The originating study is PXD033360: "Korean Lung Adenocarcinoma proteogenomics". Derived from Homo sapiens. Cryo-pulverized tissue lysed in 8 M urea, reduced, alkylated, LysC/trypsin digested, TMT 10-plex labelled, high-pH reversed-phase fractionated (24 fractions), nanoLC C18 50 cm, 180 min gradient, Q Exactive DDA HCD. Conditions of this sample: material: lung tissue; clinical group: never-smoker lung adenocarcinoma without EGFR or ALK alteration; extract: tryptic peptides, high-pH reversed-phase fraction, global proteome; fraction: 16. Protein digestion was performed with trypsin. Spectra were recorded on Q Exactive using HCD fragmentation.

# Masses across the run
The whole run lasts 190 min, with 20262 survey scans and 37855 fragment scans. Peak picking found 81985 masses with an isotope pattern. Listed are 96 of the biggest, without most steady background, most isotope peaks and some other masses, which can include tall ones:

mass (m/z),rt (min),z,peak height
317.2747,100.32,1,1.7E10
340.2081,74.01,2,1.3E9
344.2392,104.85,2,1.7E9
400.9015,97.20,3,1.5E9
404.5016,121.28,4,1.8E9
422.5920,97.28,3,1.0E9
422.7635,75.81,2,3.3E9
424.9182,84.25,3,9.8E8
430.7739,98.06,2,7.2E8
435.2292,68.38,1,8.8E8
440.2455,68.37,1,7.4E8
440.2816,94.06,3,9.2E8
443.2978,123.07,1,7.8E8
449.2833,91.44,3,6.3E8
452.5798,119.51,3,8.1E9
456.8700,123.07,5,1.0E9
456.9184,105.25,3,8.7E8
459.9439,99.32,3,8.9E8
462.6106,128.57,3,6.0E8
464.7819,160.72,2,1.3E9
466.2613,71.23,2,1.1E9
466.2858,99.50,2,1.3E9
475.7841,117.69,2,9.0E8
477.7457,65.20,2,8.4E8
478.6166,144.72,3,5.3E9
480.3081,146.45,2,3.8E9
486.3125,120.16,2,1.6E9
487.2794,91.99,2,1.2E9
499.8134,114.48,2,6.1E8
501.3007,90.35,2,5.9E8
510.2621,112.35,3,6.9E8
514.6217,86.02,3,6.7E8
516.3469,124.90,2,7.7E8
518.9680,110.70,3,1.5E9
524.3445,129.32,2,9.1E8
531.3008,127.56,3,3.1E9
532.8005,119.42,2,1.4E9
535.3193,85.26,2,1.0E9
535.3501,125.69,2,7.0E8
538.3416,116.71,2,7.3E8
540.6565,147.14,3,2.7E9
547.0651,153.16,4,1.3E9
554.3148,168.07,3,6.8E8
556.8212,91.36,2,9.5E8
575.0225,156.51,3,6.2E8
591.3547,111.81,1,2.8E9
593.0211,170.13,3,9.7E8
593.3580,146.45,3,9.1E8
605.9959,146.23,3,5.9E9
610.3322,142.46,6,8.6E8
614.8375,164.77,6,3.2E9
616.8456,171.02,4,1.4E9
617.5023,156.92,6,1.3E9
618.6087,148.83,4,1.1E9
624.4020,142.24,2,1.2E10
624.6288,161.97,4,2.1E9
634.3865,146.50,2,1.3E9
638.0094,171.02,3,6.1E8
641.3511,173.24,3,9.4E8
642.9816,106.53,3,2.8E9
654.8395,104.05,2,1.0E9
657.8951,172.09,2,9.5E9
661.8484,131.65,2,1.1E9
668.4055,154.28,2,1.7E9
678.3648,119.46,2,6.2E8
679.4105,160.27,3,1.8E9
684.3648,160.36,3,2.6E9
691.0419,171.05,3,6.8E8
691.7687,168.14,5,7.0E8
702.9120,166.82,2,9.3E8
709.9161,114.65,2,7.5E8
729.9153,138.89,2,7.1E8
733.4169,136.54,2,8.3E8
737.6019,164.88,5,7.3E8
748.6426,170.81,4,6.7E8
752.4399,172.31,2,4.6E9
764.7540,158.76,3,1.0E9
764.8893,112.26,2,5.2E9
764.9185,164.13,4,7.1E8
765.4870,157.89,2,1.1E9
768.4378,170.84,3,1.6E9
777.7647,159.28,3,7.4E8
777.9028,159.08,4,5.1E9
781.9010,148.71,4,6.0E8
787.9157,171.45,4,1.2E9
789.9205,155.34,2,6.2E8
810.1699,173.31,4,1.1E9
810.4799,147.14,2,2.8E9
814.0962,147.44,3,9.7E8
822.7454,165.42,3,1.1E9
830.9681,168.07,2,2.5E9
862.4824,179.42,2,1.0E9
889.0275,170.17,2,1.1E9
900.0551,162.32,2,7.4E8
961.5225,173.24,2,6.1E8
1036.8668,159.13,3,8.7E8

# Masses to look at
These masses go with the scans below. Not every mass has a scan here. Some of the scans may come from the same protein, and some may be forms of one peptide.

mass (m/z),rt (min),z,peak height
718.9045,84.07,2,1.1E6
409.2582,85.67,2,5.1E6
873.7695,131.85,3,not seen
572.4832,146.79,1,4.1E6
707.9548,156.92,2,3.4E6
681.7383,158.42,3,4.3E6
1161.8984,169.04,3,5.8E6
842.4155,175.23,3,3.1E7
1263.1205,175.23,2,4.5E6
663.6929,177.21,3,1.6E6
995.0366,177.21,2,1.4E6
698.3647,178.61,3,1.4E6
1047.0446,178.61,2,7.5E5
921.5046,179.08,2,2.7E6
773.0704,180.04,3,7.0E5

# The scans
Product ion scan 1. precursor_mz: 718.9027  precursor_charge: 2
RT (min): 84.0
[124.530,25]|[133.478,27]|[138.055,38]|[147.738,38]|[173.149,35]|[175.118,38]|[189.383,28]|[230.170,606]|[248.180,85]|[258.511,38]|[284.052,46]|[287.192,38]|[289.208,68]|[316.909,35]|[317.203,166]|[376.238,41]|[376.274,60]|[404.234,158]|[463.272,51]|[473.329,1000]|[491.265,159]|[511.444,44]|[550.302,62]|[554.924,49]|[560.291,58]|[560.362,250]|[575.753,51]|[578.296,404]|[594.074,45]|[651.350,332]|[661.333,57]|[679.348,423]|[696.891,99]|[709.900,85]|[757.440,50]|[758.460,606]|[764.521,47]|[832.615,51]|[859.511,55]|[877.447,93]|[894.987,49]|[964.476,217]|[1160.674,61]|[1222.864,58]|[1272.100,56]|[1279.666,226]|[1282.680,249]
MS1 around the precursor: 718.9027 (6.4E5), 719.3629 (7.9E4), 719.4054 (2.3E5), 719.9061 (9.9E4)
Suggested sequence: (tmt)-SSSSTPTSPK(tmt) (high)
Source protein: F-actin-uncapping protein LRRC16A (CARMIL1, Q5VZK9)
Annotation:
376.274 → y1
473.329 → y2
560.362 → y3
758.460 → y5
859.511 → y6
317.203 → b1
404.234 → b2
491.265 → b3
578.296 → b4
679.348 → b5
877.447 → b7
964.476 → b8
560.291 → b4-H2O
661.333 → b5-H2O
289.208 → a1
376.238 → a2
463.272 → a3
550.302 → a4
651.350 → a5
709.900 → prec-H2O^2
230.170 → whole tag

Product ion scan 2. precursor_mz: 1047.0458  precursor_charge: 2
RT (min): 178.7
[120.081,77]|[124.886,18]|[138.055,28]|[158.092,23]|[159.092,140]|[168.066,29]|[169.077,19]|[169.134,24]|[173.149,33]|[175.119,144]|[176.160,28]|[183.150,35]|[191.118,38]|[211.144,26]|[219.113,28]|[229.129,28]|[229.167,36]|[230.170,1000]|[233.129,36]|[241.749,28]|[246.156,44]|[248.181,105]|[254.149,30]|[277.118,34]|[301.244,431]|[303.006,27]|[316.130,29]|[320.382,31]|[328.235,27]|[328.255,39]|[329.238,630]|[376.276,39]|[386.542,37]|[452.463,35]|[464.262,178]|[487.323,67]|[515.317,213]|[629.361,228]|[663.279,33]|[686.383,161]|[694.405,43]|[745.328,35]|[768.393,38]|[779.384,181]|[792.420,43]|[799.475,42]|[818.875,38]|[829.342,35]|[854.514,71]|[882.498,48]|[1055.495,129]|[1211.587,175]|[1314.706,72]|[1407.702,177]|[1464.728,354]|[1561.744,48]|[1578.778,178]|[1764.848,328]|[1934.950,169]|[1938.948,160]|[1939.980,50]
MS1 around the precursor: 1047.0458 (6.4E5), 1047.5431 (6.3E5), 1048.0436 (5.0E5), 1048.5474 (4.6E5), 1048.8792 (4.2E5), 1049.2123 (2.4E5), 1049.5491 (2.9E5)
Suggested sequence: (tmt)-VWNGPVGVFEWEAFAR (high)
Source protein: Phosphoglycerate kinase 1 (PGK1, P00558)
Annotation:
175.119 → y1
246.156 → y2
464.262 → y4
779.384 → y6
1055.495 → y8
1211.587 → y10
1407.702 → y12
1464.728 → y13
1578.778 → y14
1764.848 → y15
329.238 → b1
515.317 → b2
629.361 → b3
686.383 → b4
882.498 → b6
1314.706 → b10
158.092 → y1-NH3
229.129 → y2-NH3
1561.744 → y14-NH3
301.244 → a1
487.323 → a2
854.514 → a6
191.118 → int. AF-CO
219.113 → int. AF
254.149 → int. GPV
277.118 → int. FE
316.130 → int. EW
120.081 → immonium F
159.092 → immonium W
230.170 → whole tag

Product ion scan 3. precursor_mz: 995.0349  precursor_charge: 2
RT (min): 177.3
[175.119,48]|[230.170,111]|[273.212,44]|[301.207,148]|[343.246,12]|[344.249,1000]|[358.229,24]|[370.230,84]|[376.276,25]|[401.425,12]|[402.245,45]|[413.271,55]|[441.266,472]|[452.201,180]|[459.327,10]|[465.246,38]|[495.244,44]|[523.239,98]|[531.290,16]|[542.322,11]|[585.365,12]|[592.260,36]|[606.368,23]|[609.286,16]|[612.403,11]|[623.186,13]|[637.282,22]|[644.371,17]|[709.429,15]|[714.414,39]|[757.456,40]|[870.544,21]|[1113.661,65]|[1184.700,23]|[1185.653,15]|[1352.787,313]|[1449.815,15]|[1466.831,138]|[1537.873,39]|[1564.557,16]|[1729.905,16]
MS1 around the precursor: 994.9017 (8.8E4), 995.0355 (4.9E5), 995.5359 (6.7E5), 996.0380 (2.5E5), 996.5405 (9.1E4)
Suggested sequence: (tmt)-AC(triox)ANPAAGSVILLENLR (fairly high)
Source protein: Phosphoglycerate kinase 1 (PGK1, P00558)
Annotation:
175.119 → y1
402.245 → y3
531.290 → y4
644.371 → y5
757.456 → y6
870.544 → y7
1113.661 → y10
1184.700 → y11
1352.787 → y13
1466.831 → y14
1537.873 → y15
301.207 → b1
452.201 → b2
523.239 → b3
637.282 → b4
1449.815 → y14-NH3
273.212 → a1
495.244 → a3
609.286 → a4
230.170 → whole tag

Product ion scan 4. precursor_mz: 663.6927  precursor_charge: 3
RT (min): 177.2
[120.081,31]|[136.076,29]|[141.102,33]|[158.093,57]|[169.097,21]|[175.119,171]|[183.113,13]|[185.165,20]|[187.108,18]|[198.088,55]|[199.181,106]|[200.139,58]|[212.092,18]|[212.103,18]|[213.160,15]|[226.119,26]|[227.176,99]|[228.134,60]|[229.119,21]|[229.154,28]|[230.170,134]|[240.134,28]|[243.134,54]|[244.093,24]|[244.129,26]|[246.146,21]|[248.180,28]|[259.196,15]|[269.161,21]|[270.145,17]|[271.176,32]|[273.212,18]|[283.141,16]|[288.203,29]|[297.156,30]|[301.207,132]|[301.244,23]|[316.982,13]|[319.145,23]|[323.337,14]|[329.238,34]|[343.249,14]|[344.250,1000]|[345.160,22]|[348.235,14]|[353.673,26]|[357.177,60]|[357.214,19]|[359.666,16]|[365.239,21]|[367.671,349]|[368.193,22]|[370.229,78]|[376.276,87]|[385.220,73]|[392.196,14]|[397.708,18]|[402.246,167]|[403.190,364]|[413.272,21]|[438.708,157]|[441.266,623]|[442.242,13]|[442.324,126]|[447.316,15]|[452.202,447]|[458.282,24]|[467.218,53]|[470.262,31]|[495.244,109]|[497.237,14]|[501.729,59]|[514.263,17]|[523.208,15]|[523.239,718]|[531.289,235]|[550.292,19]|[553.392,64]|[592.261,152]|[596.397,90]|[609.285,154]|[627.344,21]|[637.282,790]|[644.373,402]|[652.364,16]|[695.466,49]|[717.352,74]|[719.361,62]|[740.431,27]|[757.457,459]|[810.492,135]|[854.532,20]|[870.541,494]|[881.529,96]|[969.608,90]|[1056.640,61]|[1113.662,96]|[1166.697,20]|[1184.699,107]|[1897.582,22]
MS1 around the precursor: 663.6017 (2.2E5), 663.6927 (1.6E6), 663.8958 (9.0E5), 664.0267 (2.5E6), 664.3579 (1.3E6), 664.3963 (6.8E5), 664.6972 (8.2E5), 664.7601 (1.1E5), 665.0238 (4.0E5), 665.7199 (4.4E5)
Same neutral mass as scan 3, in a different charge state and at about the same time. The peaks in common include that scan's y1, y3, y4, y5, y6, y7, y10 and y11.
Suggested sequence: (tmt)-AC(triox)ANPAAGSVILLENLR (fairly high)
Source protein: Phosphoglycerate kinase 1 (PGK1, P00558)
Annotation:
175.119 → y1
288.203 → y2
402.246 → y3
531.289 → y4
644.373 → y5
757.457 → y6
870.541 → y7
969.608 → y8
1056.640 → y9
1113.662 → y10
1184.699 → y11
301.207 → b1
452.202 → b2
523.239 → b3
637.282 → b4
158.093 → y1-NH3
271.176 → y2-NH3
385.220 → y3-NH3
514.263 → y4-NH3
627.344 → y5-NH3
740.431 → y6-NH3
370.229 → y6-H2O^2
1166.697 → y11-H2O
273.212 → a1
495.244 → a3
609.285 → a4
141.102 → int. PA-CO
169.097 → int. PA
185.165 → int. VI-CO
187.108 → int. SV
199.181 → int. IL-CO
200.139 → int. NL-CO
212.103 → int. NP
213.160 → int. VI
226.119 → int. GSV-H2O
227.176 → int. IL
228.134 → int. NL
240.134 → int. PAA
243.134 → int. LE
244.093 → int. EN
244.129 → int. GSV
283.141 → int. ANP
297.156 → int. PAAG
357.177 → int. LEN
357.214 → int. GSVI
470.262 → int. LLEN
230.170 → whole tag

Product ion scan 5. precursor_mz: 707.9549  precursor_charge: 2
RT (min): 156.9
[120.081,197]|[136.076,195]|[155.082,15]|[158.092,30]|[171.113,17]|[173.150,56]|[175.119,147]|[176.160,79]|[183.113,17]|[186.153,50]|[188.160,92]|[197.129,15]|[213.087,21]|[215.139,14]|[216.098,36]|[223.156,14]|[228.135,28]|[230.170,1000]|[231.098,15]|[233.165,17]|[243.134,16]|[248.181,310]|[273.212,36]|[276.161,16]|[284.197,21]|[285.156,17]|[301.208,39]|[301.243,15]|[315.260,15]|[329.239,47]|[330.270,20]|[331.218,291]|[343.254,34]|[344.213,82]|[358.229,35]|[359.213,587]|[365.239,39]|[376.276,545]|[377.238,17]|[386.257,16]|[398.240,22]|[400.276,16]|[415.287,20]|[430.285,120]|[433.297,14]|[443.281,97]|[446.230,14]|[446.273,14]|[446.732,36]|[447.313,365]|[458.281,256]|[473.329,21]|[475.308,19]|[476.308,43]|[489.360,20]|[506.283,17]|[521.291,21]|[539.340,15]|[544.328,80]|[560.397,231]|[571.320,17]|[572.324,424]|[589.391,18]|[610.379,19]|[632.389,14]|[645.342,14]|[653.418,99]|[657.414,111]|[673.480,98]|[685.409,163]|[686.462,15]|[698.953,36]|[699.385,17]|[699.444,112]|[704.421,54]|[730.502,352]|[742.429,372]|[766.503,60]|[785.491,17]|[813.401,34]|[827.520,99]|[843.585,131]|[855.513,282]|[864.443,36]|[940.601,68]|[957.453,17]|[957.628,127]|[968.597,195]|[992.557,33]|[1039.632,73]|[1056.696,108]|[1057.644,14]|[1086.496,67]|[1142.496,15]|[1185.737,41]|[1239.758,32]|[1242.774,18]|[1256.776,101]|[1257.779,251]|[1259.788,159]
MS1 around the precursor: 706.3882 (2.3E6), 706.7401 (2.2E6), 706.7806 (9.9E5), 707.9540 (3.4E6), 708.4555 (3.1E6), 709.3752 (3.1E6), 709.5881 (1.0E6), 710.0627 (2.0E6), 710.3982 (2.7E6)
Suggested sequence: (tmt)-EVNLGLLAK(tmt) (high)
Source protein: Protein mono-ADP-ribosyltransferase PARP4 (PARP4, Q9UKK3)
Annotation:
376.276 → y1
447.313 → y2
560.397 → y3
673.480 → y4
730.502 → y5
843.585 → y6
957.628 → y7
1056.696 → y8
359.213 → b1
458.281 → b2
572.324 → b3
685.409 → b4
742.429 → b5
855.513 → b6
968.597 → b7
1039.632 → b8
940.601 → y7-NH3
331.218 → a1
430.285 → a2
544.328 → a3
657.414 → a4
827.520 → a6
698.953 → prec-H2O^2
699.444 → prec-NH3^2
171.113 → int. LG
228.135 → int. NL
284.197 → int. LGL
285.156 → int. NLG
398.240 → int. NLGL
230.170 → whole tag

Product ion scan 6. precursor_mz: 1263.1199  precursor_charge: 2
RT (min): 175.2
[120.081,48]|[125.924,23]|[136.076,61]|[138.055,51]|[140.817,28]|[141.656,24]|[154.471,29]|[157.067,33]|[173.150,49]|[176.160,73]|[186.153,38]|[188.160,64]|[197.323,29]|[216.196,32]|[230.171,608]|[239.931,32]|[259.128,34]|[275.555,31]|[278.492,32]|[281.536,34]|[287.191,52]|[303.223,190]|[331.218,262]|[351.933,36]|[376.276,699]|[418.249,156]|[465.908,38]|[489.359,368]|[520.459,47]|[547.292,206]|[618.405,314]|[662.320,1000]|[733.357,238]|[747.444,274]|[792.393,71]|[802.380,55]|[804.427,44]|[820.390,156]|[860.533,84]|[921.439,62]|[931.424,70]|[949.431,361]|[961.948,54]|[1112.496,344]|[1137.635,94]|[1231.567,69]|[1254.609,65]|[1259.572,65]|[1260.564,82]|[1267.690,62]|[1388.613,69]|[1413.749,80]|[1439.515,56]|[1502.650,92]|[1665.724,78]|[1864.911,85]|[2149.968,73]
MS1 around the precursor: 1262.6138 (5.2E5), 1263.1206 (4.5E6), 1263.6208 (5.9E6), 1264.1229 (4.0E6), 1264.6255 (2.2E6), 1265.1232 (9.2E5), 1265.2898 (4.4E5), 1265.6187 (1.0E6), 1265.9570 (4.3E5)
Suggested sequence: (tmt)-TSEDASEYFENYIEELK(tmt) (high)
Source protein: Protein mono-ADP-ribosyltransferase PARP4 (PARP4, Q9UKK3)
Annotation:
376.276 → y1
489.359 → y2
618.405 → y3
747.444 → y4
860.533 → y5
1137.635 → y7
1413.749 → y9
331.218 → b1
418.249 → b2
547.292 → b3
662.320 → b4
733.357 → b5
820.390 → b6
949.431 → b7
1112.496 → b8
1259.572 → b9
1388.613 → b10
1502.650 → b11
1665.724 → b12
2149.968 → b16
802.380 → b6-H2O
931.424 → b7-H2O
303.223 → a1
792.393 → a6
921.439 → a7
1231.567 → a9
1254.609 → prec-NH3^2
120.081 → immonium F
136.076 → immonium Y
230.171 → whole tag
1260.564 → b9 iso1

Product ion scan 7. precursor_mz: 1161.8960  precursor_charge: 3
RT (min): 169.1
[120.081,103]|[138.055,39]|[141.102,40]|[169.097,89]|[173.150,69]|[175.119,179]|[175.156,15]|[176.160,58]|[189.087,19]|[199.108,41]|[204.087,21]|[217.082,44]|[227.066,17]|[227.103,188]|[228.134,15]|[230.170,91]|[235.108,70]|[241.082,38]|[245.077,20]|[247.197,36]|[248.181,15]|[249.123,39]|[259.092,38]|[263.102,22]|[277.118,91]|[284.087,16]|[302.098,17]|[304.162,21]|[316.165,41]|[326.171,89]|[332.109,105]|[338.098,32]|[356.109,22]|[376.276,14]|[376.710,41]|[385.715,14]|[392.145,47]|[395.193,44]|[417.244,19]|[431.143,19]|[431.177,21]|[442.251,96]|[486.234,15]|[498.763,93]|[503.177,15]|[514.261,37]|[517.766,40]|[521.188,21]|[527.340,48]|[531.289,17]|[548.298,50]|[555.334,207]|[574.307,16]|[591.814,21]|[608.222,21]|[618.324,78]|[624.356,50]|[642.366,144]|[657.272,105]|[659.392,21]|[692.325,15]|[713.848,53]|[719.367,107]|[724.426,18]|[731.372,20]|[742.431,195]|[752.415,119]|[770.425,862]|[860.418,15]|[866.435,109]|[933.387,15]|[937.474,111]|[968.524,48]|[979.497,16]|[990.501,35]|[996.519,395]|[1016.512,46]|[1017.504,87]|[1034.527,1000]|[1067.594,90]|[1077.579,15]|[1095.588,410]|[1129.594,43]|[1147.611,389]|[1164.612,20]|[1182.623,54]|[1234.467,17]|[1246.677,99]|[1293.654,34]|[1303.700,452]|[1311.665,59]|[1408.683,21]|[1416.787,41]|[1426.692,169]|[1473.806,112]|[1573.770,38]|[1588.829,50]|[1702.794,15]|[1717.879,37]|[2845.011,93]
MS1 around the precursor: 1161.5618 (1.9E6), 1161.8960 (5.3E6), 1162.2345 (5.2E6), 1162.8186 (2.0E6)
Suggested sequence: (tmt)-M(ox)ELSQPEVSEDFEEDGLGVLPAFTSNLER (high)
Source protein: Protein mono-ADP-ribosyltransferase PARP4 (PARP4, Q9UKK3)
Annotation:
175.119 → y1
304.162 → y2
417.244 → y3
531.289 → y4
618.324 → y5
719.367 → y6
866.435 → y7
937.474 → y8
1034.527 → y9
517.766 → y9^2
1147.611 → y10
574.307 → y10^2
1246.677 → y11
1303.700 → y12
1416.787 → y13
1473.806 → y14
1588.829 → y15
1717.879 → y16
514.261 → y4-NH3
1016.512 → y9-H2O
1017.504 → y9-NH3
1129.594 → y10-H2O
442.251 → b2-CH4SO
555.334 → b3-CH4SO
642.366 → b4-CH4SO
770.425 → b5-CH4SO
996.519 → b7-CH4SO
1095.588 → b8-CH4SO
1182.623 → b9-CH4SO
1311.665 → b10-CH4SO
1426.692 → b11-CH4SO
1702.794 → b13-CH4SO
228.134 → int. GLG
284.087 → int. EDG-H2O
302.098 → int. EDG
316.165 → int. PAF
326.171 → int. PEV
332.109 → int. SED
392.145 → int. EDF
431.143 → int. EEDG
431.177 → int. VSED
521.188 → int. EDFE
657.272 → int. PEVSED
120.081 → immonium F
230.170 → whole tag

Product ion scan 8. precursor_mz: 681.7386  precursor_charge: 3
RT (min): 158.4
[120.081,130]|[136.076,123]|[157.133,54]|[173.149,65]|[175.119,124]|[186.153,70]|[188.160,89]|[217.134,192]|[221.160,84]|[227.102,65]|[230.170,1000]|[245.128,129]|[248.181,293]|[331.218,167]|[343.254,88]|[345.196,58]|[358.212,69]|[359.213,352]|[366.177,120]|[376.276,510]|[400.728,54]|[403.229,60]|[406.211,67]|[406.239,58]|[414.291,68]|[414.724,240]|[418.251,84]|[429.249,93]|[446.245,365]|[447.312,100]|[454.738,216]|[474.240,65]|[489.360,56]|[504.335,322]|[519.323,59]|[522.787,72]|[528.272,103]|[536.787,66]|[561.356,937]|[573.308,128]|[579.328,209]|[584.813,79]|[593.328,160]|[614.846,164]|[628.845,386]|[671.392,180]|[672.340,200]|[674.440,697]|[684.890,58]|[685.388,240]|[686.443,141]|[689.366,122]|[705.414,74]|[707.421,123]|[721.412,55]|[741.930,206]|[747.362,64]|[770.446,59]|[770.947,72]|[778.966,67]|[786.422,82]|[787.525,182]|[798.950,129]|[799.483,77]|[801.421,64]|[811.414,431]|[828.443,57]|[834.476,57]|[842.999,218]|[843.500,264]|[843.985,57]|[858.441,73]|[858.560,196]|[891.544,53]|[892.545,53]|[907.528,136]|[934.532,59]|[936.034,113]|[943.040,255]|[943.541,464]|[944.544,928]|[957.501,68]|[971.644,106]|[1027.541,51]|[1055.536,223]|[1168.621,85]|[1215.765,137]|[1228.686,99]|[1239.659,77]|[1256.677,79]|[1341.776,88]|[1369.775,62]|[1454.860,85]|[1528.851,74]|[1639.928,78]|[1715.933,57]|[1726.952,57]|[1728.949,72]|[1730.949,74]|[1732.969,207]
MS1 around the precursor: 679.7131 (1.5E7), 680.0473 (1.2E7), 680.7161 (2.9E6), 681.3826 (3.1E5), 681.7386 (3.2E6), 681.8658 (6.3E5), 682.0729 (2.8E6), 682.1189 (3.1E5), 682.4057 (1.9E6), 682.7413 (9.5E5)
Suggested sequence: (tmt)-ESPERPFLAILGGAK(tmt) (high)
Source protein: Phosphoglycerate kinase 1 (PGK1, P00558)
Annotation:
376.276 → y1
447.312 → y2
504.335 → y3
561.356 → y4
674.440 → y5
787.525 → y6
858.560 → y7
971.644 → y8
1215.765 → y10
686.443 → y11^2
799.483 → y13^2
842.999 → y14^2
359.213 → b1
446.245 → b2
672.340 → b4
828.443 → b5
414.724 → b5^2
536.787 → b7^2
593.328 → b8^2
1256.677 → b9
628.845 → b9^2
1369.775 → b10
685.388 → b10^2
741.930 → b11^2
770.446 → b12^2
798.950 → b13^2
834.476 → b14^2
811.414 → b5-NH3
406.211 → b5-NH3^2
454.738 → b6-NH3^2
1055.536 → b7-NH3
528.272 → b7-NH3^2
1168.621 → b8-NH3
584.813 → b8-NH3^2
1239.659 → b9-NH3
331.218 → a1
418.251 → a2
1228.686 → a9
1341.776 → a10
217.134 → int. PF-CO
227.102 → int. PE
245.128 → int. PF
358.212 → int. PFL
429.249 → int. PFLA
120.081 → immonium F
230.170 → whole tag
770.947 → b12^2 iso1
843.500 → y14^2 iso1

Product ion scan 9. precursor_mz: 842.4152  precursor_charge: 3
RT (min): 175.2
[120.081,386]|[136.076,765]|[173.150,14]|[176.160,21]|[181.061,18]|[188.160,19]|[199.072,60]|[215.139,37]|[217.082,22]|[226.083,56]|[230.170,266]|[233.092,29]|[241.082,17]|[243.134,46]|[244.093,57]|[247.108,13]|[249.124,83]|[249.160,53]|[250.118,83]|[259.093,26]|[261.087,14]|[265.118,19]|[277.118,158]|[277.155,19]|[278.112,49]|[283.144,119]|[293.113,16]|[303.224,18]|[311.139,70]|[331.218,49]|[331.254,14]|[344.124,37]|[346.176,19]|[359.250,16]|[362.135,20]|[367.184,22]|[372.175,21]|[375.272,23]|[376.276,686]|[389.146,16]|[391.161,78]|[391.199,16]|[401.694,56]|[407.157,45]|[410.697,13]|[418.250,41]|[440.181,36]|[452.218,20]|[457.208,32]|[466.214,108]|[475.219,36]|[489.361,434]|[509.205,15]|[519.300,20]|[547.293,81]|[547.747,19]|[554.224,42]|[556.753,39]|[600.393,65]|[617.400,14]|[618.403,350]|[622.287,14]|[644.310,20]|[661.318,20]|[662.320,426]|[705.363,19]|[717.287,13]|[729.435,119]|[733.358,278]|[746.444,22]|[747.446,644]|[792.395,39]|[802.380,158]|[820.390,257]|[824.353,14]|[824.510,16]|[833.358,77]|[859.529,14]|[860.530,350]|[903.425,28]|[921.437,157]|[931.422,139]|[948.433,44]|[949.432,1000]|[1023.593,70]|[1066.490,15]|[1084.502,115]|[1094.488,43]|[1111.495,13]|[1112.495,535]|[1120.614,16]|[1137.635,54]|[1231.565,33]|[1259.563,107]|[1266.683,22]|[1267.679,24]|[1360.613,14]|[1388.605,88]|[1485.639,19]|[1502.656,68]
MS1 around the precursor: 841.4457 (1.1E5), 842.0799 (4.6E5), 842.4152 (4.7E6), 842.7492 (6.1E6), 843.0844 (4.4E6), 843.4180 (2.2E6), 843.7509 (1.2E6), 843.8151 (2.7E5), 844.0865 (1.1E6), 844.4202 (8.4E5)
Same neutral mass as scan 6, in a different charge state and at about the same time. Recurring here: that scan's b10, b11, y1, y2, y3, y4, y5 and y7.
Suggested sequence: (tmt)-TSEDASEYFENYIEELK(tmt) (high)
Source protein: Protein mono-ADP-ribosyltransferase PARP4 (PARP4, Q9UKK3)
Annotation:
376.276 → y1
489.361 → y2
618.403 → y3
747.446 → y4
860.530 → y5
1023.593 → y6
1137.635 → y7
1266.683 → y8
331.218 → b1
418.250 → b2
547.293 → b3
662.320 → b4
733.358 → b5
820.390 → b6
949.432 → b7
1112.495 → b8
1259.563 → b9
1388.605 → b10
1502.656 → b11
359.250 → y1-NH3
600.393 → y3-H2O
729.435 → y4-H2O
1120.614 → y7-NH3
644.310 → b4-H2O
802.380 → b6-H2O
931.422 → b7-H2O
1094.488 → b8-H2O
303.224 → a1
519.300 → a3
705.363 → a5
792.395 → a6
921.437 → a7
1084.502 → a8
1231.565 → a9
1360.613 → a10
199.072 → int. SE-H2O
215.139 → int. IE-CO
217.082 → int. SE
226.083 → int. EN-H2O
241.082 → int. EE-H2O
243.134 → int. IE
244.093 → int. EN
249.124 → int. FE-CO
249.160 → int. YI-CO
250.118 → int. NY-CO
259.093 → int. EE
265.118 → int. EY-CO
277.118 → int. FE
277.155 → int. YI
278.112 → int. NY
283.144 → int. YF-CO
293.113 → int. EY
311.139 → int. YF
372.175 → int. IEE
389.146 → int. ENY-H2O
391.161 → int. FEN
391.199 → int. NYI
407.157 → int. ENY
440.181 → int. EYF
554.224 → int. YFEN
120.081 → immonium F
136.076 → immonium Y
230.170 → whole tag
1267.679 → y8 iso1

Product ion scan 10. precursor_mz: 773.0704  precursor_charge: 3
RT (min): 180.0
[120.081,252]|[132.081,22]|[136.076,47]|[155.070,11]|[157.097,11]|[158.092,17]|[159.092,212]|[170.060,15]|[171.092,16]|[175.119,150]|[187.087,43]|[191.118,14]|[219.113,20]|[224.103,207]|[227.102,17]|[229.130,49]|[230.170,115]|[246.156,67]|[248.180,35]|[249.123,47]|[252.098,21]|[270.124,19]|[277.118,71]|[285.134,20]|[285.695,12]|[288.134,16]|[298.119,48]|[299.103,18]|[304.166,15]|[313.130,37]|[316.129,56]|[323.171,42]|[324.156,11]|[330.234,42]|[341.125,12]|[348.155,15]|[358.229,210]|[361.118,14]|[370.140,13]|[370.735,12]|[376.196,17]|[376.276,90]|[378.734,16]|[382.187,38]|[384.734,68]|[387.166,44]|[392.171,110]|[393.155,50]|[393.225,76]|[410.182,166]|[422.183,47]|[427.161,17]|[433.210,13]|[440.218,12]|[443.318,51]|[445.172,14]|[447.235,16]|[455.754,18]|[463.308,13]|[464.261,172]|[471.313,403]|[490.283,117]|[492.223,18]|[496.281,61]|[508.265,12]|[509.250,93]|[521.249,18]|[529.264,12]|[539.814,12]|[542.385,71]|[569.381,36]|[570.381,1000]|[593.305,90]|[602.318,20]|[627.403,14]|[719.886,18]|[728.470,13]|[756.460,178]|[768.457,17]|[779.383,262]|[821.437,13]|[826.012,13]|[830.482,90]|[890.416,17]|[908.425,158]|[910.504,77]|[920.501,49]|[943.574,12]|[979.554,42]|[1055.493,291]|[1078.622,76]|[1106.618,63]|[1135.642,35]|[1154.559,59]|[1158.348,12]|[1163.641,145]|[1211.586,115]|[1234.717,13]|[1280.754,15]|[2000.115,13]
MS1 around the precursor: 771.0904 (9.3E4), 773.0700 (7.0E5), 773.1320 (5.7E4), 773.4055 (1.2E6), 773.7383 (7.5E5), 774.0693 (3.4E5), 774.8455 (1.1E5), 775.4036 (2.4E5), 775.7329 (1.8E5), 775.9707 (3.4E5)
Against scan 2, the neutral mass is about 224.11 Da heavier. The peaks in common include that scan's y1, y2, y4, y6, y8 and y10. Moved by the same mass: that scan's b4 to 910.504 (b6 here), b6 to 1106.618 (b8 here).
Suggested sequence: (tmt)-QIVWN(-nh3)GPVGVFEWEAFAR (medium)
Source protein: Phosphoglycerate kinase 1 (PGK1, P00558), if the peptide is right
Annotation:
175.119 → y1
246.156 → y2
393.225 → y3
464.261 → y4
593.305 → y5
779.383 → y6
908.425 → y7
1055.493 → y8
1154.559 → y9
1211.586 → y10
358.229 → b1
471.313 → b2
570.381 → b3
756.460 → b4
910.504 → b6
1106.618 → b8
1163.641 → b9
158.092 → y1-NH3
229.130 → y2-NH3
376.196 → y3-NH3
447.235 → y4-NH3
890.416 → y7-H2O
330.234 → a1
443.318 → a2
542.385 → a3
728.470 → a4
1078.622 → a8
1135.642 → a9
157.097 → int. VG
191.118 → int. AF-CO
219.113 → int. AF
249.123 → int. FE-CO
252.098 → int. N(-nh3)GP
277.118 → int. FE
288.134 → int. EW-CO
298.119 → int. EW-H2O
304.166 → int. GVF
316.129 → int. EW
341.125 → int. WN(-nh3)G
348.155 → int. EAF
387.166 → int. WEA
427.161 → int. EWE-H2O
433.210 → int. GVFE
445.172 → int. EWE
120.081 → immonium F
159.092 → immonium W
230.170 → whole tag

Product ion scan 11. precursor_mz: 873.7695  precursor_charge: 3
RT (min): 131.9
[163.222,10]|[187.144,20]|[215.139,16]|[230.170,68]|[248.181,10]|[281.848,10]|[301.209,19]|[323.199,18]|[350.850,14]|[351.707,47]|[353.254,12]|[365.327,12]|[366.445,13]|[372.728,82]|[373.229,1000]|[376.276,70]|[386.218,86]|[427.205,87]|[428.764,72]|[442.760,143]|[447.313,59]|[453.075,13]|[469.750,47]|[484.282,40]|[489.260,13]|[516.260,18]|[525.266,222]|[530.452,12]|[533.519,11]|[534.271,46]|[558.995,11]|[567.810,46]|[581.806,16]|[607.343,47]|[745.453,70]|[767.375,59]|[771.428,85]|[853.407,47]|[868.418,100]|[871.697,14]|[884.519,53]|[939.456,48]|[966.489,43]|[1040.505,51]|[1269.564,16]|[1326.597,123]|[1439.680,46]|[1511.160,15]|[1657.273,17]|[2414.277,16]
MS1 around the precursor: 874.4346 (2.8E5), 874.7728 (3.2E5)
Suggested sequence: (tmt)-ATSRGC(triox)ITIIGGGDTATC(cam)C(cam)AK(tmt) (fairly high)
Source protein: Phosphoglycerate kinase 1 (PGK1, P00558)
Annotation:
376.276 → y1
447.313 → y2
607.343 → y3
767.375 → y4
868.418 → y5
939.456 → y6
1040.505 → y7
1269.564 → y10
1326.597 → y11
1439.680 → y12
301.209 → b1
323.199 → b4^2
351.707 → b5^2
853.407 → b6
427.205 → b6^2
966.489 → b7
534.271 → b8^2
525.266 → b8-H2O^2
581.806 → b9-H2O^2
230.170 → whole tag

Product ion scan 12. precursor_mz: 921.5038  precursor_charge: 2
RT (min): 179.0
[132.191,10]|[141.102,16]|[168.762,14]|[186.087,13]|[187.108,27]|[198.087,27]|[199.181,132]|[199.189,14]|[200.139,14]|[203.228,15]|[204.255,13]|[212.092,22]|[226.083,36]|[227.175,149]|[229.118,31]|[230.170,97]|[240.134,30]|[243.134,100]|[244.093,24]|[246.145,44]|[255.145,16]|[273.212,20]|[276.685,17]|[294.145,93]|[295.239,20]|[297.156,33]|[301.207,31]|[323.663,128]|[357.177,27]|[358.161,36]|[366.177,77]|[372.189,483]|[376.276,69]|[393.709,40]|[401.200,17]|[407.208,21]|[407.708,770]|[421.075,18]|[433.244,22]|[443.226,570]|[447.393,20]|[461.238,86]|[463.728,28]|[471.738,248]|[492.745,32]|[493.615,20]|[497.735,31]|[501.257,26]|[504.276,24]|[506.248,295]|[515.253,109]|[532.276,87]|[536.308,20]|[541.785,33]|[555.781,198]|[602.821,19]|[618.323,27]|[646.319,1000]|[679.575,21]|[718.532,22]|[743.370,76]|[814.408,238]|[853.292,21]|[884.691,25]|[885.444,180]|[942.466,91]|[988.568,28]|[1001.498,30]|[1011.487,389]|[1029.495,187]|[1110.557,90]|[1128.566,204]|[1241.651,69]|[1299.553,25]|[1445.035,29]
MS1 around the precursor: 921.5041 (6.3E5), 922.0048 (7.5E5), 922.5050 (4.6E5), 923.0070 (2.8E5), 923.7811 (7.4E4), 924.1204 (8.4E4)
Suggested sequence: (tmt)-AC(cam)ANPAAGSVILLENL (high)
Source protein: Phosphoglycerate kinase 1 (PGK1, P00558)
Annotation:
246.145 → y2
301.207 → b1
461.238 → b2
532.276 → b3
646.319 → b4
743.370 → b5
814.408 → b6
885.444 → b7
942.466 → b8
1029.495 → b9
1128.566 → b10
1241.651 → b11
229.118 → y2-NH3
357.177 → y3-H2O
358.161 → y3-NH3
443.226 → b2-H2O
1011.487 → b9-H2O
1110.557 → b10-H2O
273.212 → a1
433.244 → a2
504.276 → a3
618.323 → a4
1001.498 → a9
186.087 → int. AN
187.108 → int. SV
199.181 → int. IL-CO
226.083 → int. EN-H2O
227.175 → int. IL
240.134 → int. PAA
243.134 → int. LE
244.093 → int. EN
297.156 → int. PAAG
230.170 → whole tag

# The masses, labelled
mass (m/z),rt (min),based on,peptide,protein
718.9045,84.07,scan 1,(tmt)-SSSSTPTSPK(tmt),CARMIL1
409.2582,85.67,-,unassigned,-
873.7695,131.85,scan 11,(tmt)-ATSRGC(triox)ITIIGGGDTATC(cam)C(cam)AK(tmt),PGK1
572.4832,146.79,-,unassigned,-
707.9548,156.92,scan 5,(tmt)-EVNLGLLAK(tmt),PARP4
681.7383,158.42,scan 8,(tmt)-ESPERPFLAILGGAK(tmt),PGK1
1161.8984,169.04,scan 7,(tmt)-M(ox)ELSQPEVSEDFEEDGLGVLPAFTSNLER,PARP4
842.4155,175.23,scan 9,(tmt)-TSEDASEYFENYIEELK(tmt),PARP4
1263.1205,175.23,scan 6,(tmt)-TSEDASEYFENYIEELK(tmt),PARP4
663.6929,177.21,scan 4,(tmt)-AC(triox)ANPAAGSVILLENLR,PGK1
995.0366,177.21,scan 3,(tmt)-AC(triox)ANPAAGSVILLENLR,PGK1
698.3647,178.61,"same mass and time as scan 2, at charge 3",(tmt)-VWNGPVGVFEWEAFAR,PGK1
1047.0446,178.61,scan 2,(tmt)-VWNGPVGVFEWEAFAR,PGK1
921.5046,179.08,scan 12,(tmt)-AC(cam)ANPAAGSVILLENL,PGK1
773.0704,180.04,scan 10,(tmt)-QIVWN(-nh3)GPVGVFEWEAFAR (uncertain),"PGK1, if the peptide is right"

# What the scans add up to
- Scans 2, 3, 4, 8, 11 and 12: 5 peptides of Phosphoglycerate kinase 1 (PGK1, P00558). These scans cover residues 107-123, 202-216, 335-350 and 362-382 of its 417 residues. Scan 10 may belong here too.
- Scans 5, 6, 7 and 9: 3 peptides of Protein mono-ADP-ribosyltransferase PARP4 (PARP4, Q9UKK3). These scans cover residues 207-223, 337-345 and 1250-1278 of its 1724 residues.